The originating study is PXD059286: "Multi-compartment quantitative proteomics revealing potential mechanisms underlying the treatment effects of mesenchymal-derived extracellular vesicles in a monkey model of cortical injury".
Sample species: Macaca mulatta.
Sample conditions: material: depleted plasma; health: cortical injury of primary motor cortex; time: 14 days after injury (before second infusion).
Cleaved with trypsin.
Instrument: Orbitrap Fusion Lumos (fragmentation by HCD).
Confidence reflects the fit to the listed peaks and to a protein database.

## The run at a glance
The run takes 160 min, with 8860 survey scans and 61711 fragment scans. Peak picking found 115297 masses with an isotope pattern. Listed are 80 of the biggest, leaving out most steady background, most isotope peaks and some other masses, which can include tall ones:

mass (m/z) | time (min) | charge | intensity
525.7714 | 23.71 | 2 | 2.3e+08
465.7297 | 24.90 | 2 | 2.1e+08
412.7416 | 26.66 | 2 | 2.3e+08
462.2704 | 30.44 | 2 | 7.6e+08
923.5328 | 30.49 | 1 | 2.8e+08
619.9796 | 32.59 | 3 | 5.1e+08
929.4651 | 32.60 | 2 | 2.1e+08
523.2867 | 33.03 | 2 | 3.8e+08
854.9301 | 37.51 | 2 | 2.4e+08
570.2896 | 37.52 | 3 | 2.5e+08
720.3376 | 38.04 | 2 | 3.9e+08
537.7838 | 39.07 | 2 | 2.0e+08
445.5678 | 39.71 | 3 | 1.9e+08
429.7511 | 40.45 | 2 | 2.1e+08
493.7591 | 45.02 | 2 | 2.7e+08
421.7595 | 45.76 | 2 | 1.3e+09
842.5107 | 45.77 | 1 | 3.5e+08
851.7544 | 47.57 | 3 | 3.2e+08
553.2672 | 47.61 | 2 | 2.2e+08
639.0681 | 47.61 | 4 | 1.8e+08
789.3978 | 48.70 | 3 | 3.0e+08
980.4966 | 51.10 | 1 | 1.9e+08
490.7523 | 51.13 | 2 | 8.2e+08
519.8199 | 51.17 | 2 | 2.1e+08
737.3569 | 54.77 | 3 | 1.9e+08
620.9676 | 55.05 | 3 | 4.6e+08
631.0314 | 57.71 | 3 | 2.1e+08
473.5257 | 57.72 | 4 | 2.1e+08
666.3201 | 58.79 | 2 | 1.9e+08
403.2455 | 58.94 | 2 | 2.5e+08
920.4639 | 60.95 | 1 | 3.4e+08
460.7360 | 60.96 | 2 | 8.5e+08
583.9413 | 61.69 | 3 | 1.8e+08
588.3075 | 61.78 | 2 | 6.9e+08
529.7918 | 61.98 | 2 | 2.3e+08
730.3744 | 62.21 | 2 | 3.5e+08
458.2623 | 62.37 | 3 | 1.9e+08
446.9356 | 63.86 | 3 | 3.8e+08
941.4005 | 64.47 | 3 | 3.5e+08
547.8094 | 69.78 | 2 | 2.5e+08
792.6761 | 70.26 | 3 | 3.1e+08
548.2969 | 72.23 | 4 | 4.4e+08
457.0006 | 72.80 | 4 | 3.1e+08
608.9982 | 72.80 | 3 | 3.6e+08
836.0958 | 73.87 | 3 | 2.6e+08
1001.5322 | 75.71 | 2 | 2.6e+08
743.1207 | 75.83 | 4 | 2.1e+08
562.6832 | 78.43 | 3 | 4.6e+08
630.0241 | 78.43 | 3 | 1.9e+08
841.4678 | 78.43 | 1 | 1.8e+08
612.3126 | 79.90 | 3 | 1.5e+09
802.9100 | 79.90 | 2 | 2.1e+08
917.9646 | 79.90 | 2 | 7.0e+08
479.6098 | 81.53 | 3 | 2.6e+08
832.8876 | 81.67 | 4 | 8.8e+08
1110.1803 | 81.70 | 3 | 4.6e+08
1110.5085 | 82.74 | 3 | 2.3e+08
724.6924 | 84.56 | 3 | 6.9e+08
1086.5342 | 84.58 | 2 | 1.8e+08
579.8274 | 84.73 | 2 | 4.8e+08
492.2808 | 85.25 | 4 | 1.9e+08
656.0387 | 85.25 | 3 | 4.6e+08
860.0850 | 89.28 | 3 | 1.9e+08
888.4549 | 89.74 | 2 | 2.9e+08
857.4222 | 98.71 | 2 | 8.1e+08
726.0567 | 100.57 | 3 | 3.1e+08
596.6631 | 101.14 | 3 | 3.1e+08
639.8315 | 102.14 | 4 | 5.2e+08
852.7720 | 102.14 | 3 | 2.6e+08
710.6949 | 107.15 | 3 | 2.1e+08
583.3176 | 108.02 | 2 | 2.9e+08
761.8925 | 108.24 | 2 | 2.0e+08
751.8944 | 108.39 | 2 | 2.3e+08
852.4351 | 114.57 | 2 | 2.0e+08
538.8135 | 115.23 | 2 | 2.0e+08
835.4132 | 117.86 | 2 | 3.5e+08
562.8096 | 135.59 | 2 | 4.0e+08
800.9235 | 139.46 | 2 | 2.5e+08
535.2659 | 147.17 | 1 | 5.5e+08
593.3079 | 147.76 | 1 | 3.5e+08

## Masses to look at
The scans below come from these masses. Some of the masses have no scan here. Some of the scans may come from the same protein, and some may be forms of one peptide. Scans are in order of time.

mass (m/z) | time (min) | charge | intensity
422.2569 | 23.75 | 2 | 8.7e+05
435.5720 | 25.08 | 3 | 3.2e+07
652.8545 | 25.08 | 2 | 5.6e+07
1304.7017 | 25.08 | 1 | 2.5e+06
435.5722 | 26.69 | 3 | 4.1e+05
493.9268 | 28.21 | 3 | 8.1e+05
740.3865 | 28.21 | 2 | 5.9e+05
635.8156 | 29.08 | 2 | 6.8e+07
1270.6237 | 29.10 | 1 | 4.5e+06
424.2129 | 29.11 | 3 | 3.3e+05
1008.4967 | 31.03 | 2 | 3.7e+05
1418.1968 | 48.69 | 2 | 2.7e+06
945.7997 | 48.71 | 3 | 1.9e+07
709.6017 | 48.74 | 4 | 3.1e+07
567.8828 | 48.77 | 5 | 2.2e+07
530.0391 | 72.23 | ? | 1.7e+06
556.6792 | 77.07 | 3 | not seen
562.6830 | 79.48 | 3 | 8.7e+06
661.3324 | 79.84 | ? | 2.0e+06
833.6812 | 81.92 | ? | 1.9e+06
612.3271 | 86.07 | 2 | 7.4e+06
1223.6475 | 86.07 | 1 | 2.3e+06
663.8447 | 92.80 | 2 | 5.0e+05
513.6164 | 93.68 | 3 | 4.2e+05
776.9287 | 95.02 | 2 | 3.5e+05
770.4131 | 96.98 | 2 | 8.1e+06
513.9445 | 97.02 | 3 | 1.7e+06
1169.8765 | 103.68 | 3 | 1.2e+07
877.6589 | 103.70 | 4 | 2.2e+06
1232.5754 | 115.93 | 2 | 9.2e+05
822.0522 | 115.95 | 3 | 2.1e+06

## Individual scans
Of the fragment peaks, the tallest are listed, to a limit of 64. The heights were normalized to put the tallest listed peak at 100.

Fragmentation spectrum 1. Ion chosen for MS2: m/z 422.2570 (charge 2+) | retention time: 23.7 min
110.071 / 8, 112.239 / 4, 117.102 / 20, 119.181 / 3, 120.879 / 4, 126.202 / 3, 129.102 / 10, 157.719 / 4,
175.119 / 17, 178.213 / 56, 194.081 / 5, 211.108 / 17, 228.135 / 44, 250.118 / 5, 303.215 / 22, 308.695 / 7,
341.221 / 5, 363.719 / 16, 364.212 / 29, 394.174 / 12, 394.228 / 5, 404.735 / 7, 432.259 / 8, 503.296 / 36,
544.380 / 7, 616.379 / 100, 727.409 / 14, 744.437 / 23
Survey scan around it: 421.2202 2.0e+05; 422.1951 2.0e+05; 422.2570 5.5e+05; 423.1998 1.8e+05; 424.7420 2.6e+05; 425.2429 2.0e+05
Peptide: VQLAEKR 0.99
Protein: Complement C3 (C3, H9EXI6)
Peak annotations:
175.119  y1 +R
303.215  y2 +K
432.259  y3 +E
503.296  y4 +A
616.379  y5 +L
308.695  y5 2+
744.437  y6 +Q
228.135  b2 +VQ
341.221  b3 +L
727.409  y6-NH3
363.719  y6-H2O 2+
364.212  y6-NH3 2+
211.108  b2-NH3

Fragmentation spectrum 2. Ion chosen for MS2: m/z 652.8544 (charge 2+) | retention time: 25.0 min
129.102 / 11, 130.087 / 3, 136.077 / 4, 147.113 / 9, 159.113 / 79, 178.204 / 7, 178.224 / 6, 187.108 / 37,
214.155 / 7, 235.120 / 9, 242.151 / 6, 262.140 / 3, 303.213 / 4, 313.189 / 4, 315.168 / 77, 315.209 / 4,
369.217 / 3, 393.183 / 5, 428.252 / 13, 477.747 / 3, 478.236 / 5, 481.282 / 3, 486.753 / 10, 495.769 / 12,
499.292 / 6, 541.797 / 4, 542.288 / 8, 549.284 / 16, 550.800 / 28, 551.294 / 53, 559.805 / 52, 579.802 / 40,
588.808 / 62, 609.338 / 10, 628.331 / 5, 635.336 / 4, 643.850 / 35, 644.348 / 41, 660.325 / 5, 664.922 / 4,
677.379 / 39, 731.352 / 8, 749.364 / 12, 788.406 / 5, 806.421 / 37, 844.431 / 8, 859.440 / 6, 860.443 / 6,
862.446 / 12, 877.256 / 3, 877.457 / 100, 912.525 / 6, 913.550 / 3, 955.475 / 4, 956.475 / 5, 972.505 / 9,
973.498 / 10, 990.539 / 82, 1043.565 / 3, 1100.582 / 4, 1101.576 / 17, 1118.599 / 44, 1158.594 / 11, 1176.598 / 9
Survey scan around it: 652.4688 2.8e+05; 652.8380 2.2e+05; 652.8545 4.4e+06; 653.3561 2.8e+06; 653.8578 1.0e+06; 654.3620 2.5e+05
Peptide: SVQLAEKRMDK 0.99
Protein: Complement C3 (C3, H9EXI6)
Peak annotations:
147.113  y1 +K
262.140  y2 +D
393.183  y3 +M
549.284  y4 +R
677.379  y5 +K
806.421  y6 +E
877.457  y7 +A
990.539  y8 +L
495.769  y8 2+
1118.599  y9 +Q
559.805  y9 2+
609.338  y10 2+ +V
187.108  b2 +SV
315.168  b3 +Q
428.252  b4 +L
499.292  b5 +A
628.331  b6 +E
912.525  b8 +KR
1043.565  b9 +M
1158.594  b10 +D
579.802  b10 2+
129.102  y1-H2O
130.087  y1-NH3
788.406  y6-H2O
859.440  y7-H2O
1100.582  y9-H2O
1101.576  y9-NH3
550.800  y9-H2O 2+
551.294  y9-NH3 2+
481.282  b5-H2O
159.113  a2
643.850  p-H2O 2+
644.348  p-NH3 2+
214.155  QL-CO internal
242.151  QL internal
313.189  QLA internal
860.443  y7-H2O iso1

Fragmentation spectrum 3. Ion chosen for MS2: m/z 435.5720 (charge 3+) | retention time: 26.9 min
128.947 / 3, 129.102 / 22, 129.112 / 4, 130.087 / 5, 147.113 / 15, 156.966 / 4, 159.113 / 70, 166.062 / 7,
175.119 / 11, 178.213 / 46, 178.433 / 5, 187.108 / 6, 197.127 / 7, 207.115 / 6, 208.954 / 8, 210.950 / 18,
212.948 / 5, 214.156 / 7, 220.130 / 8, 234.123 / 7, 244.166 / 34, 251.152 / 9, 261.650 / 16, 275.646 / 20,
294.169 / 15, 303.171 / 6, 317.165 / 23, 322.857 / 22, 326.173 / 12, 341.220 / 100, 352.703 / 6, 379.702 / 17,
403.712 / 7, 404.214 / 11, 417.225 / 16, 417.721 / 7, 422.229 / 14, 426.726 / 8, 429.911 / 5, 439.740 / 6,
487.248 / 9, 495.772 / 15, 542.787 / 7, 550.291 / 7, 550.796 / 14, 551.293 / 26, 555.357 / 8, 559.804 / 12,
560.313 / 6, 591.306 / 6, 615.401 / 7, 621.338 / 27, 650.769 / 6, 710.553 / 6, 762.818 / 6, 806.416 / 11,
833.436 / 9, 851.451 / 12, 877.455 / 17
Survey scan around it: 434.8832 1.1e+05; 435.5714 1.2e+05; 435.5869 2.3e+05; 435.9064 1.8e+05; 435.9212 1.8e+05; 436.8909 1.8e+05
Same neutral mass as scan 2, in a different charge state, but 2 min later. Recurring here: scan 2's b2, y1, y6, y7, y8 2+ and y9 2+.
Peptide: SVQLAEKRMDK 0.99
Protein: Complement C3 (C3, H9EXI6)
Peak annotations:
147.113  y1 +K
806.416  y6
403.712  y6 2+
877.455  y7 +A
495.772  y8 2+ +L
559.804  y9 2+ +Q
187.108  b2 +SV
129.102  y1-H2O
130.087  y1-NH3
550.796  y9-H2O 2+
551.293  y9-NH3 2+
159.113  a2
341.220  VQL internal
129.112  imm(R)

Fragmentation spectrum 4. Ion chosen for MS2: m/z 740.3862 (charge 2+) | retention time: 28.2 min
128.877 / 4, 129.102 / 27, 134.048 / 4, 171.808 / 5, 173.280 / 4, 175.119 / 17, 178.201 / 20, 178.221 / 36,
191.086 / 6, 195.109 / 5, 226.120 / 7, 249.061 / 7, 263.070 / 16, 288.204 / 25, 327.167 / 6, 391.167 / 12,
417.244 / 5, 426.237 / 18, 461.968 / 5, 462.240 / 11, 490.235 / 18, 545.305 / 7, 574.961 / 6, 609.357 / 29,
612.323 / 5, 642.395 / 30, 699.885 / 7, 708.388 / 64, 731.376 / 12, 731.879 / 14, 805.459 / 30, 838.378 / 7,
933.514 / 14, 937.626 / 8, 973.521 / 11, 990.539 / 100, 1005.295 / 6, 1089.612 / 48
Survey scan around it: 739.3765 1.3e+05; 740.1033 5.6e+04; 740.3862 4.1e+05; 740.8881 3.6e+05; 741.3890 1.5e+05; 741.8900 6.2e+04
Peptide: M(+15.99)DKVGQYPKELR 0.99
Protein: Complement C3 (C3, H9EXI6)
Peak annotations:
175.119  y1 +R
288.204  y2 +L
417.244  y3 +E
642.395  y5 +PK
805.459  y6 +Y
933.514  y7 +Q
990.539  y8 +G
1089.612  y9 +V
545.305  y9 2+
609.357  y10 2+ +K
263.070  b2 +M(+15.99)D
391.167  b3 +K
490.235  b4 +V
838.378  b7 +GQY
973.521  y8-NH3
327.167  b3-CH4SO
426.237  b4-CH4SO
462.240  a4
708.388  p-CH4SO 2+
731.376  p-H2O 2+
731.879  p-NH3 2+

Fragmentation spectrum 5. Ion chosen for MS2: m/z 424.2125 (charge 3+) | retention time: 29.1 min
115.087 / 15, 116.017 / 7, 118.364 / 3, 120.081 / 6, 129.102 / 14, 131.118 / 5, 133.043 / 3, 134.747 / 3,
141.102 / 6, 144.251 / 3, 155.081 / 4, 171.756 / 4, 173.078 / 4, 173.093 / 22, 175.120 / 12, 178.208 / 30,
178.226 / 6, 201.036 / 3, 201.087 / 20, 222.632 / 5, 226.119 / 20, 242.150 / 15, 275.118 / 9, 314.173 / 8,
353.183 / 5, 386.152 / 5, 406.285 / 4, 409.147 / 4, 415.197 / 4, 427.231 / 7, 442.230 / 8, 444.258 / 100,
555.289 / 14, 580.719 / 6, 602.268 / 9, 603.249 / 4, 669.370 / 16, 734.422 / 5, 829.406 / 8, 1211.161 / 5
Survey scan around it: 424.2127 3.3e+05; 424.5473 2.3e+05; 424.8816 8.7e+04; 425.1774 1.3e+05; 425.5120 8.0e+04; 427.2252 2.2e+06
Peptide: AELQC(+57.02)PQPATR 0.99
Protein: Complement C3 (C3, H9EXI6)
Peak annotations:
175.120  y1 +R
444.258  y4 +PAT
222.632  y4 2+
669.370  y6 +PQ
829.406  y7 +C(+57.02)
415.197  y7 2+
201.087  b2 +AE
314.173  b3 +L
442.230  b4 +Q
602.268  b5 +C(+57.02)
427.231  y4-NH3
555.289  y5-NH3
173.093  a2
226.119  PQ internal
242.150  LQ internal
386.152  QC(+57.02)P internal
133.043  imm(C(cam))

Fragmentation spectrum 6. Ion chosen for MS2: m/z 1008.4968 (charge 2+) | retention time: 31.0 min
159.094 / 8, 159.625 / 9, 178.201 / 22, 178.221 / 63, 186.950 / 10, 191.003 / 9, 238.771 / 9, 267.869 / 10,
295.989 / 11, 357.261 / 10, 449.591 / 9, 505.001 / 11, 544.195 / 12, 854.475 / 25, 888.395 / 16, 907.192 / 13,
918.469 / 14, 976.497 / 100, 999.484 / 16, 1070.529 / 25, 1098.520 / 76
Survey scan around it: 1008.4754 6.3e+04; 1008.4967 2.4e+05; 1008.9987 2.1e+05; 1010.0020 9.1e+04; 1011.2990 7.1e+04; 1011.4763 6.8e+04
Peptide: SGQSEDRQPLPGQQM(+15.99)TLK 0.60
Protein: Complement C3 (C3, H9EXI6), if the peptide is right
Peak annotations:
918.469  y8
888.395  b8
1098.520  b10 +PL
854.475  y8-CH4SO
1070.529  a10
976.497  p-CH4SO 2+
999.484  p-H2O 2+

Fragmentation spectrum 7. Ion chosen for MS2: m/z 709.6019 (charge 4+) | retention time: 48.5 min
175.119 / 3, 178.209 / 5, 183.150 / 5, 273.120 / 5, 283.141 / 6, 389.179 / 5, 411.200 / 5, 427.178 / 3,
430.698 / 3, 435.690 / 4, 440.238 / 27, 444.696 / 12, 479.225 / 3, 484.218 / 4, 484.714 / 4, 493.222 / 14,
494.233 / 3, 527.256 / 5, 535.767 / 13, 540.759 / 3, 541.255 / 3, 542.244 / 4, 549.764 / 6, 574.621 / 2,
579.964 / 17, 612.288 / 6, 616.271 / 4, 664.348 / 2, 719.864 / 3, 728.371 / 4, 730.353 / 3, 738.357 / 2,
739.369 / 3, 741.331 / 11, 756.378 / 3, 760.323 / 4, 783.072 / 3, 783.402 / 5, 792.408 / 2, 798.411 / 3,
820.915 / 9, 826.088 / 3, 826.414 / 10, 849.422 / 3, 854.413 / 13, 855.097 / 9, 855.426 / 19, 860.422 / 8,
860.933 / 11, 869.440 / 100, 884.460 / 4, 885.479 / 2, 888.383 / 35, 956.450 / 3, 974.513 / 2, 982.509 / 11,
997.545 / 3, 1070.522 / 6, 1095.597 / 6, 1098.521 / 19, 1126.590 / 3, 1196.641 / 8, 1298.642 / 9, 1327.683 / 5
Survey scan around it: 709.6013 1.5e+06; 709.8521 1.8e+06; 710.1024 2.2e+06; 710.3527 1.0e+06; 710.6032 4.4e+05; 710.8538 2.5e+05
Peptide: SGQSEDRQPLPGQQMTLKIEGDHGAR 0.99
Protein: Complement C3 (C3, H9EXI6)
Peak annotations:
175.119  y1 +R
440.238  y4 +HGA
612.288  y6 +GD
741.331  y7 +E
854.413  y8 +I
982.509  y9 +K
1095.597  y10 +L
1196.641  y11 +T
1327.683  y12 +M
664.348  y12 2+
728.371  y13 2+ +Q
792.408  y14 2+ +Q
820.915  y15 2+ +G
869.440  y16 2+ +P
579.964  y16 3+
974.513  y18 2+ +PL
783.072  y21 3+ +DRQ
826.088  y22 3+ +E
855.097  y23 3+ +S
273.120  b3 +SGQ
760.323  b7
888.383  b8 +Q
444.696  b8 2+
493.222  b9 2+ +P
1098.521  b10 +L
549.764  b10 2+
719.864  y13-NH3 2+
783.402  y14-H2O 2+
860.933  y16-NH3 2+
435.690  b8-H2O 2+
484.218  b9-H2O 2+
484.714  b9-NH3 2+
540.759  b10-H2O 2+
541.255  b10-NH3 2+
1070.522  a10
283.141  PGQ internal
411.200  PGQQ internal
542.244  PGQQM internal
855.426  y23 3+ iso1

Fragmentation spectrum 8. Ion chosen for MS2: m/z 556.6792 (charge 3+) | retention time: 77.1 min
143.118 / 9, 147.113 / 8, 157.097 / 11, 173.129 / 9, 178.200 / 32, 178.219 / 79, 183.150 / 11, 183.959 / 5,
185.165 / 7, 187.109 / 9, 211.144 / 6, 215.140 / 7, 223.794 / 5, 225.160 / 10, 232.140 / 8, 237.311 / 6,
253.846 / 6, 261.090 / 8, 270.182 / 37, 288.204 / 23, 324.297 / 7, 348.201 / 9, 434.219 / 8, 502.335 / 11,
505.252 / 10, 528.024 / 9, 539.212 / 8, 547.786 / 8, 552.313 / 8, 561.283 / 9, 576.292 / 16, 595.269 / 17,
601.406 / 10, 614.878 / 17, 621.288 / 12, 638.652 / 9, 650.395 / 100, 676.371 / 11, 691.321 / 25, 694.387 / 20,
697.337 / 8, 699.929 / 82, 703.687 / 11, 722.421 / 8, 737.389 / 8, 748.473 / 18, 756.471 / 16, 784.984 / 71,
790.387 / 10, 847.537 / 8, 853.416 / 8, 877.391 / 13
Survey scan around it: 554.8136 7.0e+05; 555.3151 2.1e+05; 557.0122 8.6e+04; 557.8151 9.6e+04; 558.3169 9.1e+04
Peptide: VGLVAVD(-18.01)KGVFVLNKK 0.85
Protein: Complement C3 (C3, H9EXI6)
Peak annotations:
147.113  y1 +K
502.335  y4 +LNK
601.406  y5 +V
748.473  y6 +F
847.537  y7 +V
614.878  y11 2+
650.395  y12 2+ +A
699.929  y13 2+ +V
756.471  y14 2+ +L
784.984  y15 2+ +G
157.097  b2 +VG
270.182  b3 +L

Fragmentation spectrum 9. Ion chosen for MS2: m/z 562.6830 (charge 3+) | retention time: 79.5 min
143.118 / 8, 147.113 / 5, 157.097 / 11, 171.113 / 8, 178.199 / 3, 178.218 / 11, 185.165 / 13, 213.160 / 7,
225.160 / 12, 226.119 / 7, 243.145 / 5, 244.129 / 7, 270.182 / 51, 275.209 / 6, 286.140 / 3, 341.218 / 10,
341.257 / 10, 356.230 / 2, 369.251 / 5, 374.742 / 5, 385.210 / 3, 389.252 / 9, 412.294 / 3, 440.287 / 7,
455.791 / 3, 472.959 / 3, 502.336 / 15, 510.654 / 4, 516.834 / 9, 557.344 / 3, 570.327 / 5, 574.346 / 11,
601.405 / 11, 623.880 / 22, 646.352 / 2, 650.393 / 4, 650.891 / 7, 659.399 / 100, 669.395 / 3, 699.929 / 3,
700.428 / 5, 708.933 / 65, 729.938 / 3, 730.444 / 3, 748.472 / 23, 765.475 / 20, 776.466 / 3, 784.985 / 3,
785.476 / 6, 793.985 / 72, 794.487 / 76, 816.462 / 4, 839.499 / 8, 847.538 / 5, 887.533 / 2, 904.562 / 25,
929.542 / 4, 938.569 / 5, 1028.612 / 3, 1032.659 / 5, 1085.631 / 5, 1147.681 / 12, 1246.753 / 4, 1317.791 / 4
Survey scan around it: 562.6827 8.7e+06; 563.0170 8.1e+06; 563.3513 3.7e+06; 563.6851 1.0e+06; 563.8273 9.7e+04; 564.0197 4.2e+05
Against scan 8, the neutral mass is about 18.01 Da heavier. The peaks in common include that scan's b2, b3, y1, y4, y5, y6 and y7. Moved by the same mass, divided by the ion's charge: that scan's y11 2+ to 623.880, y12 2+ to 659.399, y13 2+ to 708.933, y14 2+ to 765.475, y15 2+ to 793.985.
Peptide: VGLVAVDKGVFVLNKK 0.99
Protein: Complement C3 (C3, H9EXI6)
Peak annotations:
147.113  y1 +K
275.209  y2 +K
389.252  y3 +N
502.336  y4 +L
601.405  y5 +V
748.472  y6 +F
374.742  y6 2+
847.538  y7 +V
904.562  y8 +G
1032.659  y9 +K
516.834  y9 2+
1147.681  y10 +D
574.346  y10 2+
1246.753  y11 +V
623.880  y11 2+
1317.791  y12 +A
659.399  y12 2+
708.933  y13 2+ +V
472.959  y13 3+
765.475  y14 2+ +L
510.654  y14 3+
793.985  y15 2+ +G
157.097  b2 +VG
270.182  b3 +L
369.251  b4 +V
440.287  b5 +A
839.499  b9
938.569  b10 +V
1085.631  b11 +F
887.533  y8-NH3
650.393  y12-H2O 2+
650.891  y12-NH3 2+
699.929  y13-H2O 2+
784.985  y15-H2O 2+
785.476  y15-NH3 2+
341.257  a4
412.294  a5
143.118  GL-CO internal
171.113  GL internal
185.165  LV-CO internal
213.160  LV internal
243.145  NK internal
244.129  DK internal
286.140  AVD internal
341.218  GLVA internal
356.230  LNK internal
385.210  VAVD internal
700.428  y13-H2O 2+ iso1
794.487  y15 2+ iso1

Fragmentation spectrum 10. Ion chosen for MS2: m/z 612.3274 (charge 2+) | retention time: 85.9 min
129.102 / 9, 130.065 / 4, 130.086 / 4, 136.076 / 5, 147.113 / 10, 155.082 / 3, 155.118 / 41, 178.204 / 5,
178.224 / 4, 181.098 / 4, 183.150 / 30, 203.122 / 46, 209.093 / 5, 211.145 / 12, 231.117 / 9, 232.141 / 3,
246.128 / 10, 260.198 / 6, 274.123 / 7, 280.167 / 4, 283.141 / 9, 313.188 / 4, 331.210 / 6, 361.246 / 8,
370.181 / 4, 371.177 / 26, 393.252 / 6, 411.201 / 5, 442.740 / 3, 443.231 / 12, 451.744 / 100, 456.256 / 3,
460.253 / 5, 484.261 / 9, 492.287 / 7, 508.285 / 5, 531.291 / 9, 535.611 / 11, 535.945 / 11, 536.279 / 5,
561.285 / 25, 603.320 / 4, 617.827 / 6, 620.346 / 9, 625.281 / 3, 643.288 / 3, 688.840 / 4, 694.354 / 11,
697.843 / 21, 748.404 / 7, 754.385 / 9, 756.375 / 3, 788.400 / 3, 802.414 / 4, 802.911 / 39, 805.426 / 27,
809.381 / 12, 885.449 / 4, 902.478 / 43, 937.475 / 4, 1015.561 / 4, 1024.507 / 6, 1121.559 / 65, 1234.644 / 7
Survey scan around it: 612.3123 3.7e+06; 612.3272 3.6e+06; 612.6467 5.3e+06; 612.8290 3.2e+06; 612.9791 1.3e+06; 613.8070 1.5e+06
Peptide: (-17.03)-QPLPGQQMTLK 0.99
Protein: Complement C3 (C3, H9EXI6)
Peak annotations:
147.113  y1 +K
260.198  y2 +L
361.246  y3 +T
492.287  y4 +M
620.346  y5 +Q
748.404  y6 +Q
805.426  y7 +G
902.478  y8 +P
451.744  y8 2+
1015.561  y9 +L
508.285  y9 2+
209.093  b2 +(-17.03)-QP
129.102  y1-H2O
130.086  y1-NH3
788.400  y7-NH3
885.449  y8-NH3
442.740  y8-H2O 2+
443.231  y8-NH3 2+
181.098  a2
603.320  p-H2O 2+
283.141  PGQ internal
411.201  PGQQ internal
643.288  PGQQMT internal
Probably co-isolated: VMPIC(+57.02)LPSKDYAEVGR/3 at m/z 612.31, with b2 231.117, y2 232.141, y3 331.210, y4 460.253, y5 531.291, y6 694.354, y7 809.381, y8 937.475, y9 1024.507, y10 1121.559, y11 1234.644

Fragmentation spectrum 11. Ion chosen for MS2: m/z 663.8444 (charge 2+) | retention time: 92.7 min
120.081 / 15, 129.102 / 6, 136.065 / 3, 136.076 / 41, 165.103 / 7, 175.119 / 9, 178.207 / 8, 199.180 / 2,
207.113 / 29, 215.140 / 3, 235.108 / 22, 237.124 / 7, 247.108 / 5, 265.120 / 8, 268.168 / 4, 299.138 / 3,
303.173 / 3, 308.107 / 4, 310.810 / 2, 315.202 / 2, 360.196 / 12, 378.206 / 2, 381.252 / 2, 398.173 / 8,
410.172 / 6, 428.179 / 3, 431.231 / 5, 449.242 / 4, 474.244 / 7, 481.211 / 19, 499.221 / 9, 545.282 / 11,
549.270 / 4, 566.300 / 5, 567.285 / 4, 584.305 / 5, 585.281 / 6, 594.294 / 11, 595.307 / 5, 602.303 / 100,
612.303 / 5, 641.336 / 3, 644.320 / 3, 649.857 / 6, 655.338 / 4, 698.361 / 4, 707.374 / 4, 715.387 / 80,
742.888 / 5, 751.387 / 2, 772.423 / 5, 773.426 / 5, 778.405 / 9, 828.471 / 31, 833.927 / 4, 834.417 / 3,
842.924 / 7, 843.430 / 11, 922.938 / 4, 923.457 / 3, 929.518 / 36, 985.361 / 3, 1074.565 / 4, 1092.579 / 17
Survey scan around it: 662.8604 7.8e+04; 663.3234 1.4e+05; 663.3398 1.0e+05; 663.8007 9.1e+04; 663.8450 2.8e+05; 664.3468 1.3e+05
Peptide: AYYTLIGANGQR 0.99
Protein: Complement C3 (C3, H9EXI6)
Peak annotations:
175.119  y1 +R
360.196  y3 +GQ
474.244  y4 +N
545.282  y5 +A
602.303  y6 +G
715.387  y7 +I
828.471  y8 +L
929.518  y9 +T
1092.579  y10 +Y
235.108  b2 +AY
398.173  b3 +Y
499.221  b4 +T
612.303  b5 +L
585.281  y6-NH3
698.361  y7-NH3
1074.565  y10-H2O
481.211  b4-H2O
594.294  b5-H2O
707.374  b6-H2O
207.113  a2
584.305  a5
655.338  p-NH3 2+
215.140  TL internal
237.124  YT-CO internal
247.108  YT-H2O internal
265.120  YT internal
378.206  YTL internal
410.172  YYT-H2O internal
428.179  YYT internal
136.076  imm(Y)

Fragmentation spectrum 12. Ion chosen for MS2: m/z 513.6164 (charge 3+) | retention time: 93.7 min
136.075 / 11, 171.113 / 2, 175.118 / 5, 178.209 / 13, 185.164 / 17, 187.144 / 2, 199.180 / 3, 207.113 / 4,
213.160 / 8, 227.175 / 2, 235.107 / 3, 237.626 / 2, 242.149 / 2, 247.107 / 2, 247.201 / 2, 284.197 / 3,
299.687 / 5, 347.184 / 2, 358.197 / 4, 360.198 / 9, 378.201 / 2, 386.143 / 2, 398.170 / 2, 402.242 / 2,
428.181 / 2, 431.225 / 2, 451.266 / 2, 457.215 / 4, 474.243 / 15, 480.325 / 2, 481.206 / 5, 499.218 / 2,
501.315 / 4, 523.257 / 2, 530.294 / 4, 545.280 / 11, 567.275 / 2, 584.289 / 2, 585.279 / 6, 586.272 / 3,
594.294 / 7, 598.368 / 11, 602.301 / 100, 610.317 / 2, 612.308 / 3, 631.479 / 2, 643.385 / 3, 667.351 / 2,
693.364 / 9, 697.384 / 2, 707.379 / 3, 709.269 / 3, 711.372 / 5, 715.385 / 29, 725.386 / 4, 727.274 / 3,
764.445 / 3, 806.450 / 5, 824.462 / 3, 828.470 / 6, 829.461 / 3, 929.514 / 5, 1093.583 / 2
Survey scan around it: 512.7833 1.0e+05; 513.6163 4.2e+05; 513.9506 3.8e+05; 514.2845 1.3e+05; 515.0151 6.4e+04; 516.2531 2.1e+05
Against scan 11, the neutral mass is about 212.15 Da heavier. Shared peaks include that scan's y1, y3, y4, y5, y6, y7, y8 and y9. Moved by the same mass: scan 11's b4 to 711.372 (b6 here), b5 to 824.462 (b7 here).
Peptide: LVAYYTLIGANGQR 0.99
Protein: Complement C3 (C3, H9EXI6)
Peak annotations:
175.118  y1 +R
360.198  y3 +GQ
474.243  y4 +N
237.626  y4 2+
545.280  y5 +A
602.301  y6 +G
715.385  y7 +I
358.197  y7 2+
828.470  y8 +L
929.514  y9 +T
213.160  b2 +LV
284.197  b3 +A
711.372  b6 +YYT
824.462  b7 +L
457.215  y4-NH3
585.279  y6-NH3
693.364  b6-H2O
806.450  b7-H2O
185.164  a2
171.113  VA internal
199.180  LI-CO internal
207.113  AY-CO internal
227.175  LI internal
235.107  AY internal
242.149  IGA internal
378.201  YTL internal
398.170  AYY internal
428.181  YYT internal
499.218  AYYT internal
136.075  imm(Y)

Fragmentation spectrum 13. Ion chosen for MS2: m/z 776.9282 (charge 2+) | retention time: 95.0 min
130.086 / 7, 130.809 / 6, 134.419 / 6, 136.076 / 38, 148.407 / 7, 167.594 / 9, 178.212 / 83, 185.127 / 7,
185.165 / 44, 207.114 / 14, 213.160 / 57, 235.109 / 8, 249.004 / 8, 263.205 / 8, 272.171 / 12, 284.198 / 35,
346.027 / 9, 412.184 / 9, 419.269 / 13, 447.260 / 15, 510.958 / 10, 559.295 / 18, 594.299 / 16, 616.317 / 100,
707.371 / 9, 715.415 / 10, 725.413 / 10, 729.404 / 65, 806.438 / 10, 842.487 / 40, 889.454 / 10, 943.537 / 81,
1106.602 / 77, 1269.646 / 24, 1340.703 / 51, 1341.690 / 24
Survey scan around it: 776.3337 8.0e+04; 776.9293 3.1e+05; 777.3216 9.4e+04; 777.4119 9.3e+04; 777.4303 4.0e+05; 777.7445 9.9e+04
Against scan 12, this peptide measures about 14.01 Da heavier. Shared peaks include scan 12's b2 and b3. Shifted by that mass: that scan's y5 to 559.295, y6 to 616.317, y7 to 729.404, y8 to 842.487, y9 to 943.537.
Peptide: LVAYYTLIGANGQR(+14.02) 0.85
Protein: Complement C3 (C3, H9EXI6)
Peak annotations:
559.295  y5
616.317  y6 +G
729.404  y7 +I
842.487  y8 +L
943.537  y9 +T
1106.602  y10 +Y
1269.646  y11 +Y
1340.703  y12 +A
213.160  b2 +LV
284.198  b3 +A
447.260  b4 +Y
806.438  b7-H2O
185.165  a2
419.269  a4
207.114  AY-CO internal
235.109  AY internal
136.076  imm(Y)

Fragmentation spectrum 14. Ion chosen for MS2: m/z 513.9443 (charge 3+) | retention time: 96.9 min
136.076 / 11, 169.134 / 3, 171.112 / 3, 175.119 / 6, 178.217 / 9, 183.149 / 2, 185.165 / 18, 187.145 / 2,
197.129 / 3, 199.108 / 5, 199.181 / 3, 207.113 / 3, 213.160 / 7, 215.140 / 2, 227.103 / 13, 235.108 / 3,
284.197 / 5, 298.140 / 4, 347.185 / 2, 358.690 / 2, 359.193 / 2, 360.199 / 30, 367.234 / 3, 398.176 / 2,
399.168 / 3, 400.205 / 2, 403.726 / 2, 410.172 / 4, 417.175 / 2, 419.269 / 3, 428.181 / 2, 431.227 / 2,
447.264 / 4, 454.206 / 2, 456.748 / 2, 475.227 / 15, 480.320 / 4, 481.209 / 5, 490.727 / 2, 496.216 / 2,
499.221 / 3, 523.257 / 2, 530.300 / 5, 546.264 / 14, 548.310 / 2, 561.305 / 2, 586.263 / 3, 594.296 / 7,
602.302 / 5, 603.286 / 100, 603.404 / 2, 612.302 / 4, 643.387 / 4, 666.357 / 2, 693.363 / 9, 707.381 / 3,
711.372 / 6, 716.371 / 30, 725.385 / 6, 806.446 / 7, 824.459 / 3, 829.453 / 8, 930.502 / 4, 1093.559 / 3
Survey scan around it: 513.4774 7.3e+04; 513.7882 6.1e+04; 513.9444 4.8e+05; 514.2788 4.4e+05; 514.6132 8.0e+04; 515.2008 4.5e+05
Compared with scan 12, this peptide measures about 0.98 Da heavier. Shared peaks include scan 12's b2, b3, b6, b7, y1 and y3. Shifted by that mass, divided by the ion's charge: scan 12's y4 to 475.227, y5 to 546.264, y6 to 603.286, y7 to 716.371, y7 2+ to 358.690.
Peptide: LVAYYTLIGAN(+0.98)GQR 0.99
Protein: Complement C3 (C3, H9EXI6)
Peak annotations:
175.119  y1 +R
360.199  y3 +GQ
475.227  y4 +N(+0.98)
546.264  y5 +A
603.286  y6 +G
716.371  y7 +I
358.690  y7 2+
829.453  y8 +L
930.502  y9 +T
1093.559  y10 +Y
213.160  b2 +LV
284.197  b3 +A
447.264  b4 +Y
711.372  b6 +YT
824.459  b7 +L
586.263  y6-NH3
456.748  y9-H2O 2+
693.363  b6-H2O
806.446  b7-H2O
185.165  a2
419.269  a4
171.112  VA internal
187.145  TL-CO internal
197.129  TL-H2O internal
207.113  AY-CO internal
215.140  TL internal
235.108  AY internal
410.172  YYT-H2O internal
428.181  YYT internal
499.221  AYYT internal
136.076  imm(Y)

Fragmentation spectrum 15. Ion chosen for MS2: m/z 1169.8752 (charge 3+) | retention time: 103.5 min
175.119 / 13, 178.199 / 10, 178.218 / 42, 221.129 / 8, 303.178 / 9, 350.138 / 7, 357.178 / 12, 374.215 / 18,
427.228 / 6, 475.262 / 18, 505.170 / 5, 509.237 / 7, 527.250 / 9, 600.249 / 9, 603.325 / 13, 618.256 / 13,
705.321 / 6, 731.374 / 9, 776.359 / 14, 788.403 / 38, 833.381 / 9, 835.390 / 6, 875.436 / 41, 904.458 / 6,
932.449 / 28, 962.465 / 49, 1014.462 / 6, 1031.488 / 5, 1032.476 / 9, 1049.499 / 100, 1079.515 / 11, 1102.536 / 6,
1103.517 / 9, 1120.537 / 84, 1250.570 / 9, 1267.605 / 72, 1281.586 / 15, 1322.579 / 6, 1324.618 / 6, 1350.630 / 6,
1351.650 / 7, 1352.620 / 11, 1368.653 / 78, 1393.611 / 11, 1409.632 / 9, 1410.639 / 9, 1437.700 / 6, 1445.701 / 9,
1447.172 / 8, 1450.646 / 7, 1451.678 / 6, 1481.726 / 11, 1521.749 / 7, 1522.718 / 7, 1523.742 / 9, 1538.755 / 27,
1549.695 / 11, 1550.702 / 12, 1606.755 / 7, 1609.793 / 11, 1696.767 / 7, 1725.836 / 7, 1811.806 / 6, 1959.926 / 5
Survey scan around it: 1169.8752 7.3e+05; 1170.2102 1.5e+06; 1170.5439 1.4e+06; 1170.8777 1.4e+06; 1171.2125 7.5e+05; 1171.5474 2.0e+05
Peptide: ADIGC(+57.02)TPGSGKDYAGVFSDAGLTFASSSGQQTAQR 0.99
Protein: Complement C3 (C3, H9EXI6)
Peak annotations:
175.119  y1 +R
303.178  y2 +Q
374.215  y3 +A
475.262  y4 +T
603.325  y5 +Q
731.374  y6 +Q
788.403  y7 +G
875.436  y8 +S
962.465  y9 +S
1049.499  y10 +S
1120.537  y11 +A
1267.605  y12 +F
1368.653  y13 +T
1481.726  y14 +L
1538.755  y15 +G
1609.793  y16 +A
1445.701  y29 2+
357.178  b4
618.256  b6 +C(+57.02)T
1322.579  b13
1393.611  b14 +A
1549.695  b16 +GV
1696.767  b17 +F
1031.488  y10-H2O
1032.476  y10-NH3
1102.536  y11-H2O
1103.517  y11-NH3
1250.570  y12-NH3
1350.630  y13-H2O
600.249  b6-H2O
350.138  DYA internal
427.228  PGSGK internal
1550.702  b16 iso1

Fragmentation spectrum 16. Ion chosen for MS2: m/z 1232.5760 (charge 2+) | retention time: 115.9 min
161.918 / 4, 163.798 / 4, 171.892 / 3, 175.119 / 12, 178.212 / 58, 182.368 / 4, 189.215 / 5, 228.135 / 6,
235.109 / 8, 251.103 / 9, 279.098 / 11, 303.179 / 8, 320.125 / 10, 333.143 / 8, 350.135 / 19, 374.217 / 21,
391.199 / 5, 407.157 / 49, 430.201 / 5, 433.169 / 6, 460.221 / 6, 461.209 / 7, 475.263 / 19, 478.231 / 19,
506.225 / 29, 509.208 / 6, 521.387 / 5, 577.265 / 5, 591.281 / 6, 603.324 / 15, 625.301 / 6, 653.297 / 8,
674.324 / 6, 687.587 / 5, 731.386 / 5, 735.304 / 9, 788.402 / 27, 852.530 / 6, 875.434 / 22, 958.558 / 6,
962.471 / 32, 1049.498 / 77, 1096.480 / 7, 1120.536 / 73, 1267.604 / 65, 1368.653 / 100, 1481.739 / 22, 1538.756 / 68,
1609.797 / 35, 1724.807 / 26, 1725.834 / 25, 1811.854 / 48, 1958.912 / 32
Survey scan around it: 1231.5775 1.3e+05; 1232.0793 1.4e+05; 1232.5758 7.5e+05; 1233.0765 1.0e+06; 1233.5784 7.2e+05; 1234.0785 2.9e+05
Against scan 15, the neutral mass is about 1043.47 Da lighter. Shared peaks include scan 15's y9, y10, y11, y12, y13, y14, y15 and y16. Shifted by that mass: that scan's b14 to 350.135 (b3 here), b16 to 506.225 (b5 here), b17 to 653.297 (b6 here).
Peptide: DYAGVFSDAGLTFASSSGQQTAQR 0.99
Protein: Complement C3 (C3, H9EXI6)
Peak annotations:
175.119  y1 +R
303.179  y2 +Q
374.217  y3 +A
475.263  y4 +T
603.324  y5 +Q
731.386  y6 +Q
788.402  y7 +G
875.434  y8 +S
962.471  y9 +S
1049.498  y10 +S
1120.536  y11 +A
1267.604  y12 +F
1368.653  y13 +T
1481.739  y14 +L
1538.756  y15 +G
1609.797  y16 +A
1811.854  y18 +SD
1958.912  y19 +F
279.098  b2 +DY
350.135  b3 +A
407.157  b4 +G
506.225  b5 +V
653.297  b6 +F
625.301  y12-H2O 2+
251.103  a2
478.231  a5
228.135  AGV internal
235.109  YA internal
333.143  ASSS internal
391.199  YAGV internal

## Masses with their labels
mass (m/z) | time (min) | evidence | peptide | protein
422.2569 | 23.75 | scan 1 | VQLAEKR | Complement C3 (H9EXI6)
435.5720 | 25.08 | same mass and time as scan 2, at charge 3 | SVQLAEKRMDK | Complement C3 (H9EXI6)
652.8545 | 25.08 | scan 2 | SVQLAEKRMDK | Complement C3 (H9EXI6)
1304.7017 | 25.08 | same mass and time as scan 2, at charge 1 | SVQLAEKRMDK | Complement C3 (H9EXI6)
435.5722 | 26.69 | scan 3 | SVQLAEKRMDK | Complement C3 (H9EXI6)
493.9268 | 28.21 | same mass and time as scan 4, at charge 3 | M(+15.99)DKVGQYPKELR | Complement C3 (H9EXI6)
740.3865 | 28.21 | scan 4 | M(+15.99)DKVGQYPKELR | Complement C3 (H9EXI6)
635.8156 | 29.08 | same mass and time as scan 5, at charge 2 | AELQC(+57.02)PQPATR | Complement C3 (H9EXI6)
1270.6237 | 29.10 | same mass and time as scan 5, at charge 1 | AELQC(+57.02)PQPATR | Complement C3 (H9EXI6)
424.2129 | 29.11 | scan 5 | AELQC(+57.02)PQPATR | Complement C3 (H9EXI6)
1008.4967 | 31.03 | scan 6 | SGQSEDRQPLPGQQM(+15.99)TLK (uncertain) | Complement C3 (H9EXI6), if the peptide is right
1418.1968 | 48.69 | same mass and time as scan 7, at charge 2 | SGQSEDRQPLPGQQMTLKIEGDHGAR | Complement C3 (H9EXI6)
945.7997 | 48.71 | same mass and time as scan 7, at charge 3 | SGQSEDRQPLPGQQMTLKIEGDHGAR | Complement C3 (H9EXI6)
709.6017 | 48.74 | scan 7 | SGQSEDRQPLPGQQMTLKIEGDHGAR | Complement C3 (H9EXI6)
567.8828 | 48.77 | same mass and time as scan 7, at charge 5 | SGQSEDRQPLPGQQMTLKIEGDHGAR | Complement C3 (H9EXI6)
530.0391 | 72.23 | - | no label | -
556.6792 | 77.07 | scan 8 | VGLVAVD(-18.01)KGVFVLNKK | Complement C3 (H9EXI6)
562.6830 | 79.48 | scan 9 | VGLVAVDKGVFVLNKK | Complement C3 (H9EXI6)
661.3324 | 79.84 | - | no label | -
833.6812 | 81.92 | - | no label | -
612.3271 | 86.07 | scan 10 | (-17.03)-QPLPGQQMTLK | Complement C3 (H9EXI6)
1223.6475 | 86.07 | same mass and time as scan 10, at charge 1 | (-17.03)-QPLPGQQMTLK | Complement C3 (H9EXI6)
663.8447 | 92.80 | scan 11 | AYYTLIGANGQR | Complement C3 (H9EXI6)
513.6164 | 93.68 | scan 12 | LVAYYTLIGANGQR | Complement C3 (H9EXI6)
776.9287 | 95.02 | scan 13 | LVAYYTLIGANGQR(+14.02) | Complement C3 (H9EXI6)
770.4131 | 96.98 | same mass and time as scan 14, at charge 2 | LVAYYTLIGAN(+0.98)GQR | Complement C3 (H9EXI6)
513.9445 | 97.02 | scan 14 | LVAYYTLIGAN(+0.98)GQR | Complement C3 (H9EXI6)
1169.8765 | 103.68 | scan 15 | ADIGC(+57.02)TPGSGKDYAGVFSDAGLTFASSSGQQTAQR | Complement C3 (H9EXI6)
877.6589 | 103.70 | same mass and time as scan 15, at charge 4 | ADIGC(+57.02)TPGSGKDYAGVFSDAGLTFASSSGQQTAQR | Complement C3 (H9EXI6)
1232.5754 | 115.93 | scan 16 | DYAGVFSDAGLTFASSSGQQTAQR | Complement C3 (H9EXI6)
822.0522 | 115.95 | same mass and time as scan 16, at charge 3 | DYAGVFSDAGLTFASSSGQQTAQR | Complement C3 (H9EXI6)

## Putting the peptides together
- Scans 1, 2, 3, 4, 5, 7, 8, 9, 10, 11, 12, 13, 14, 15 and 16: 11 peptides of Complement C3 (C3, H9EXI6). These scans cover residues 531-544, 567-608, 623-668 and 672-691 of its 1663 residues. Scan 6 may belong here too.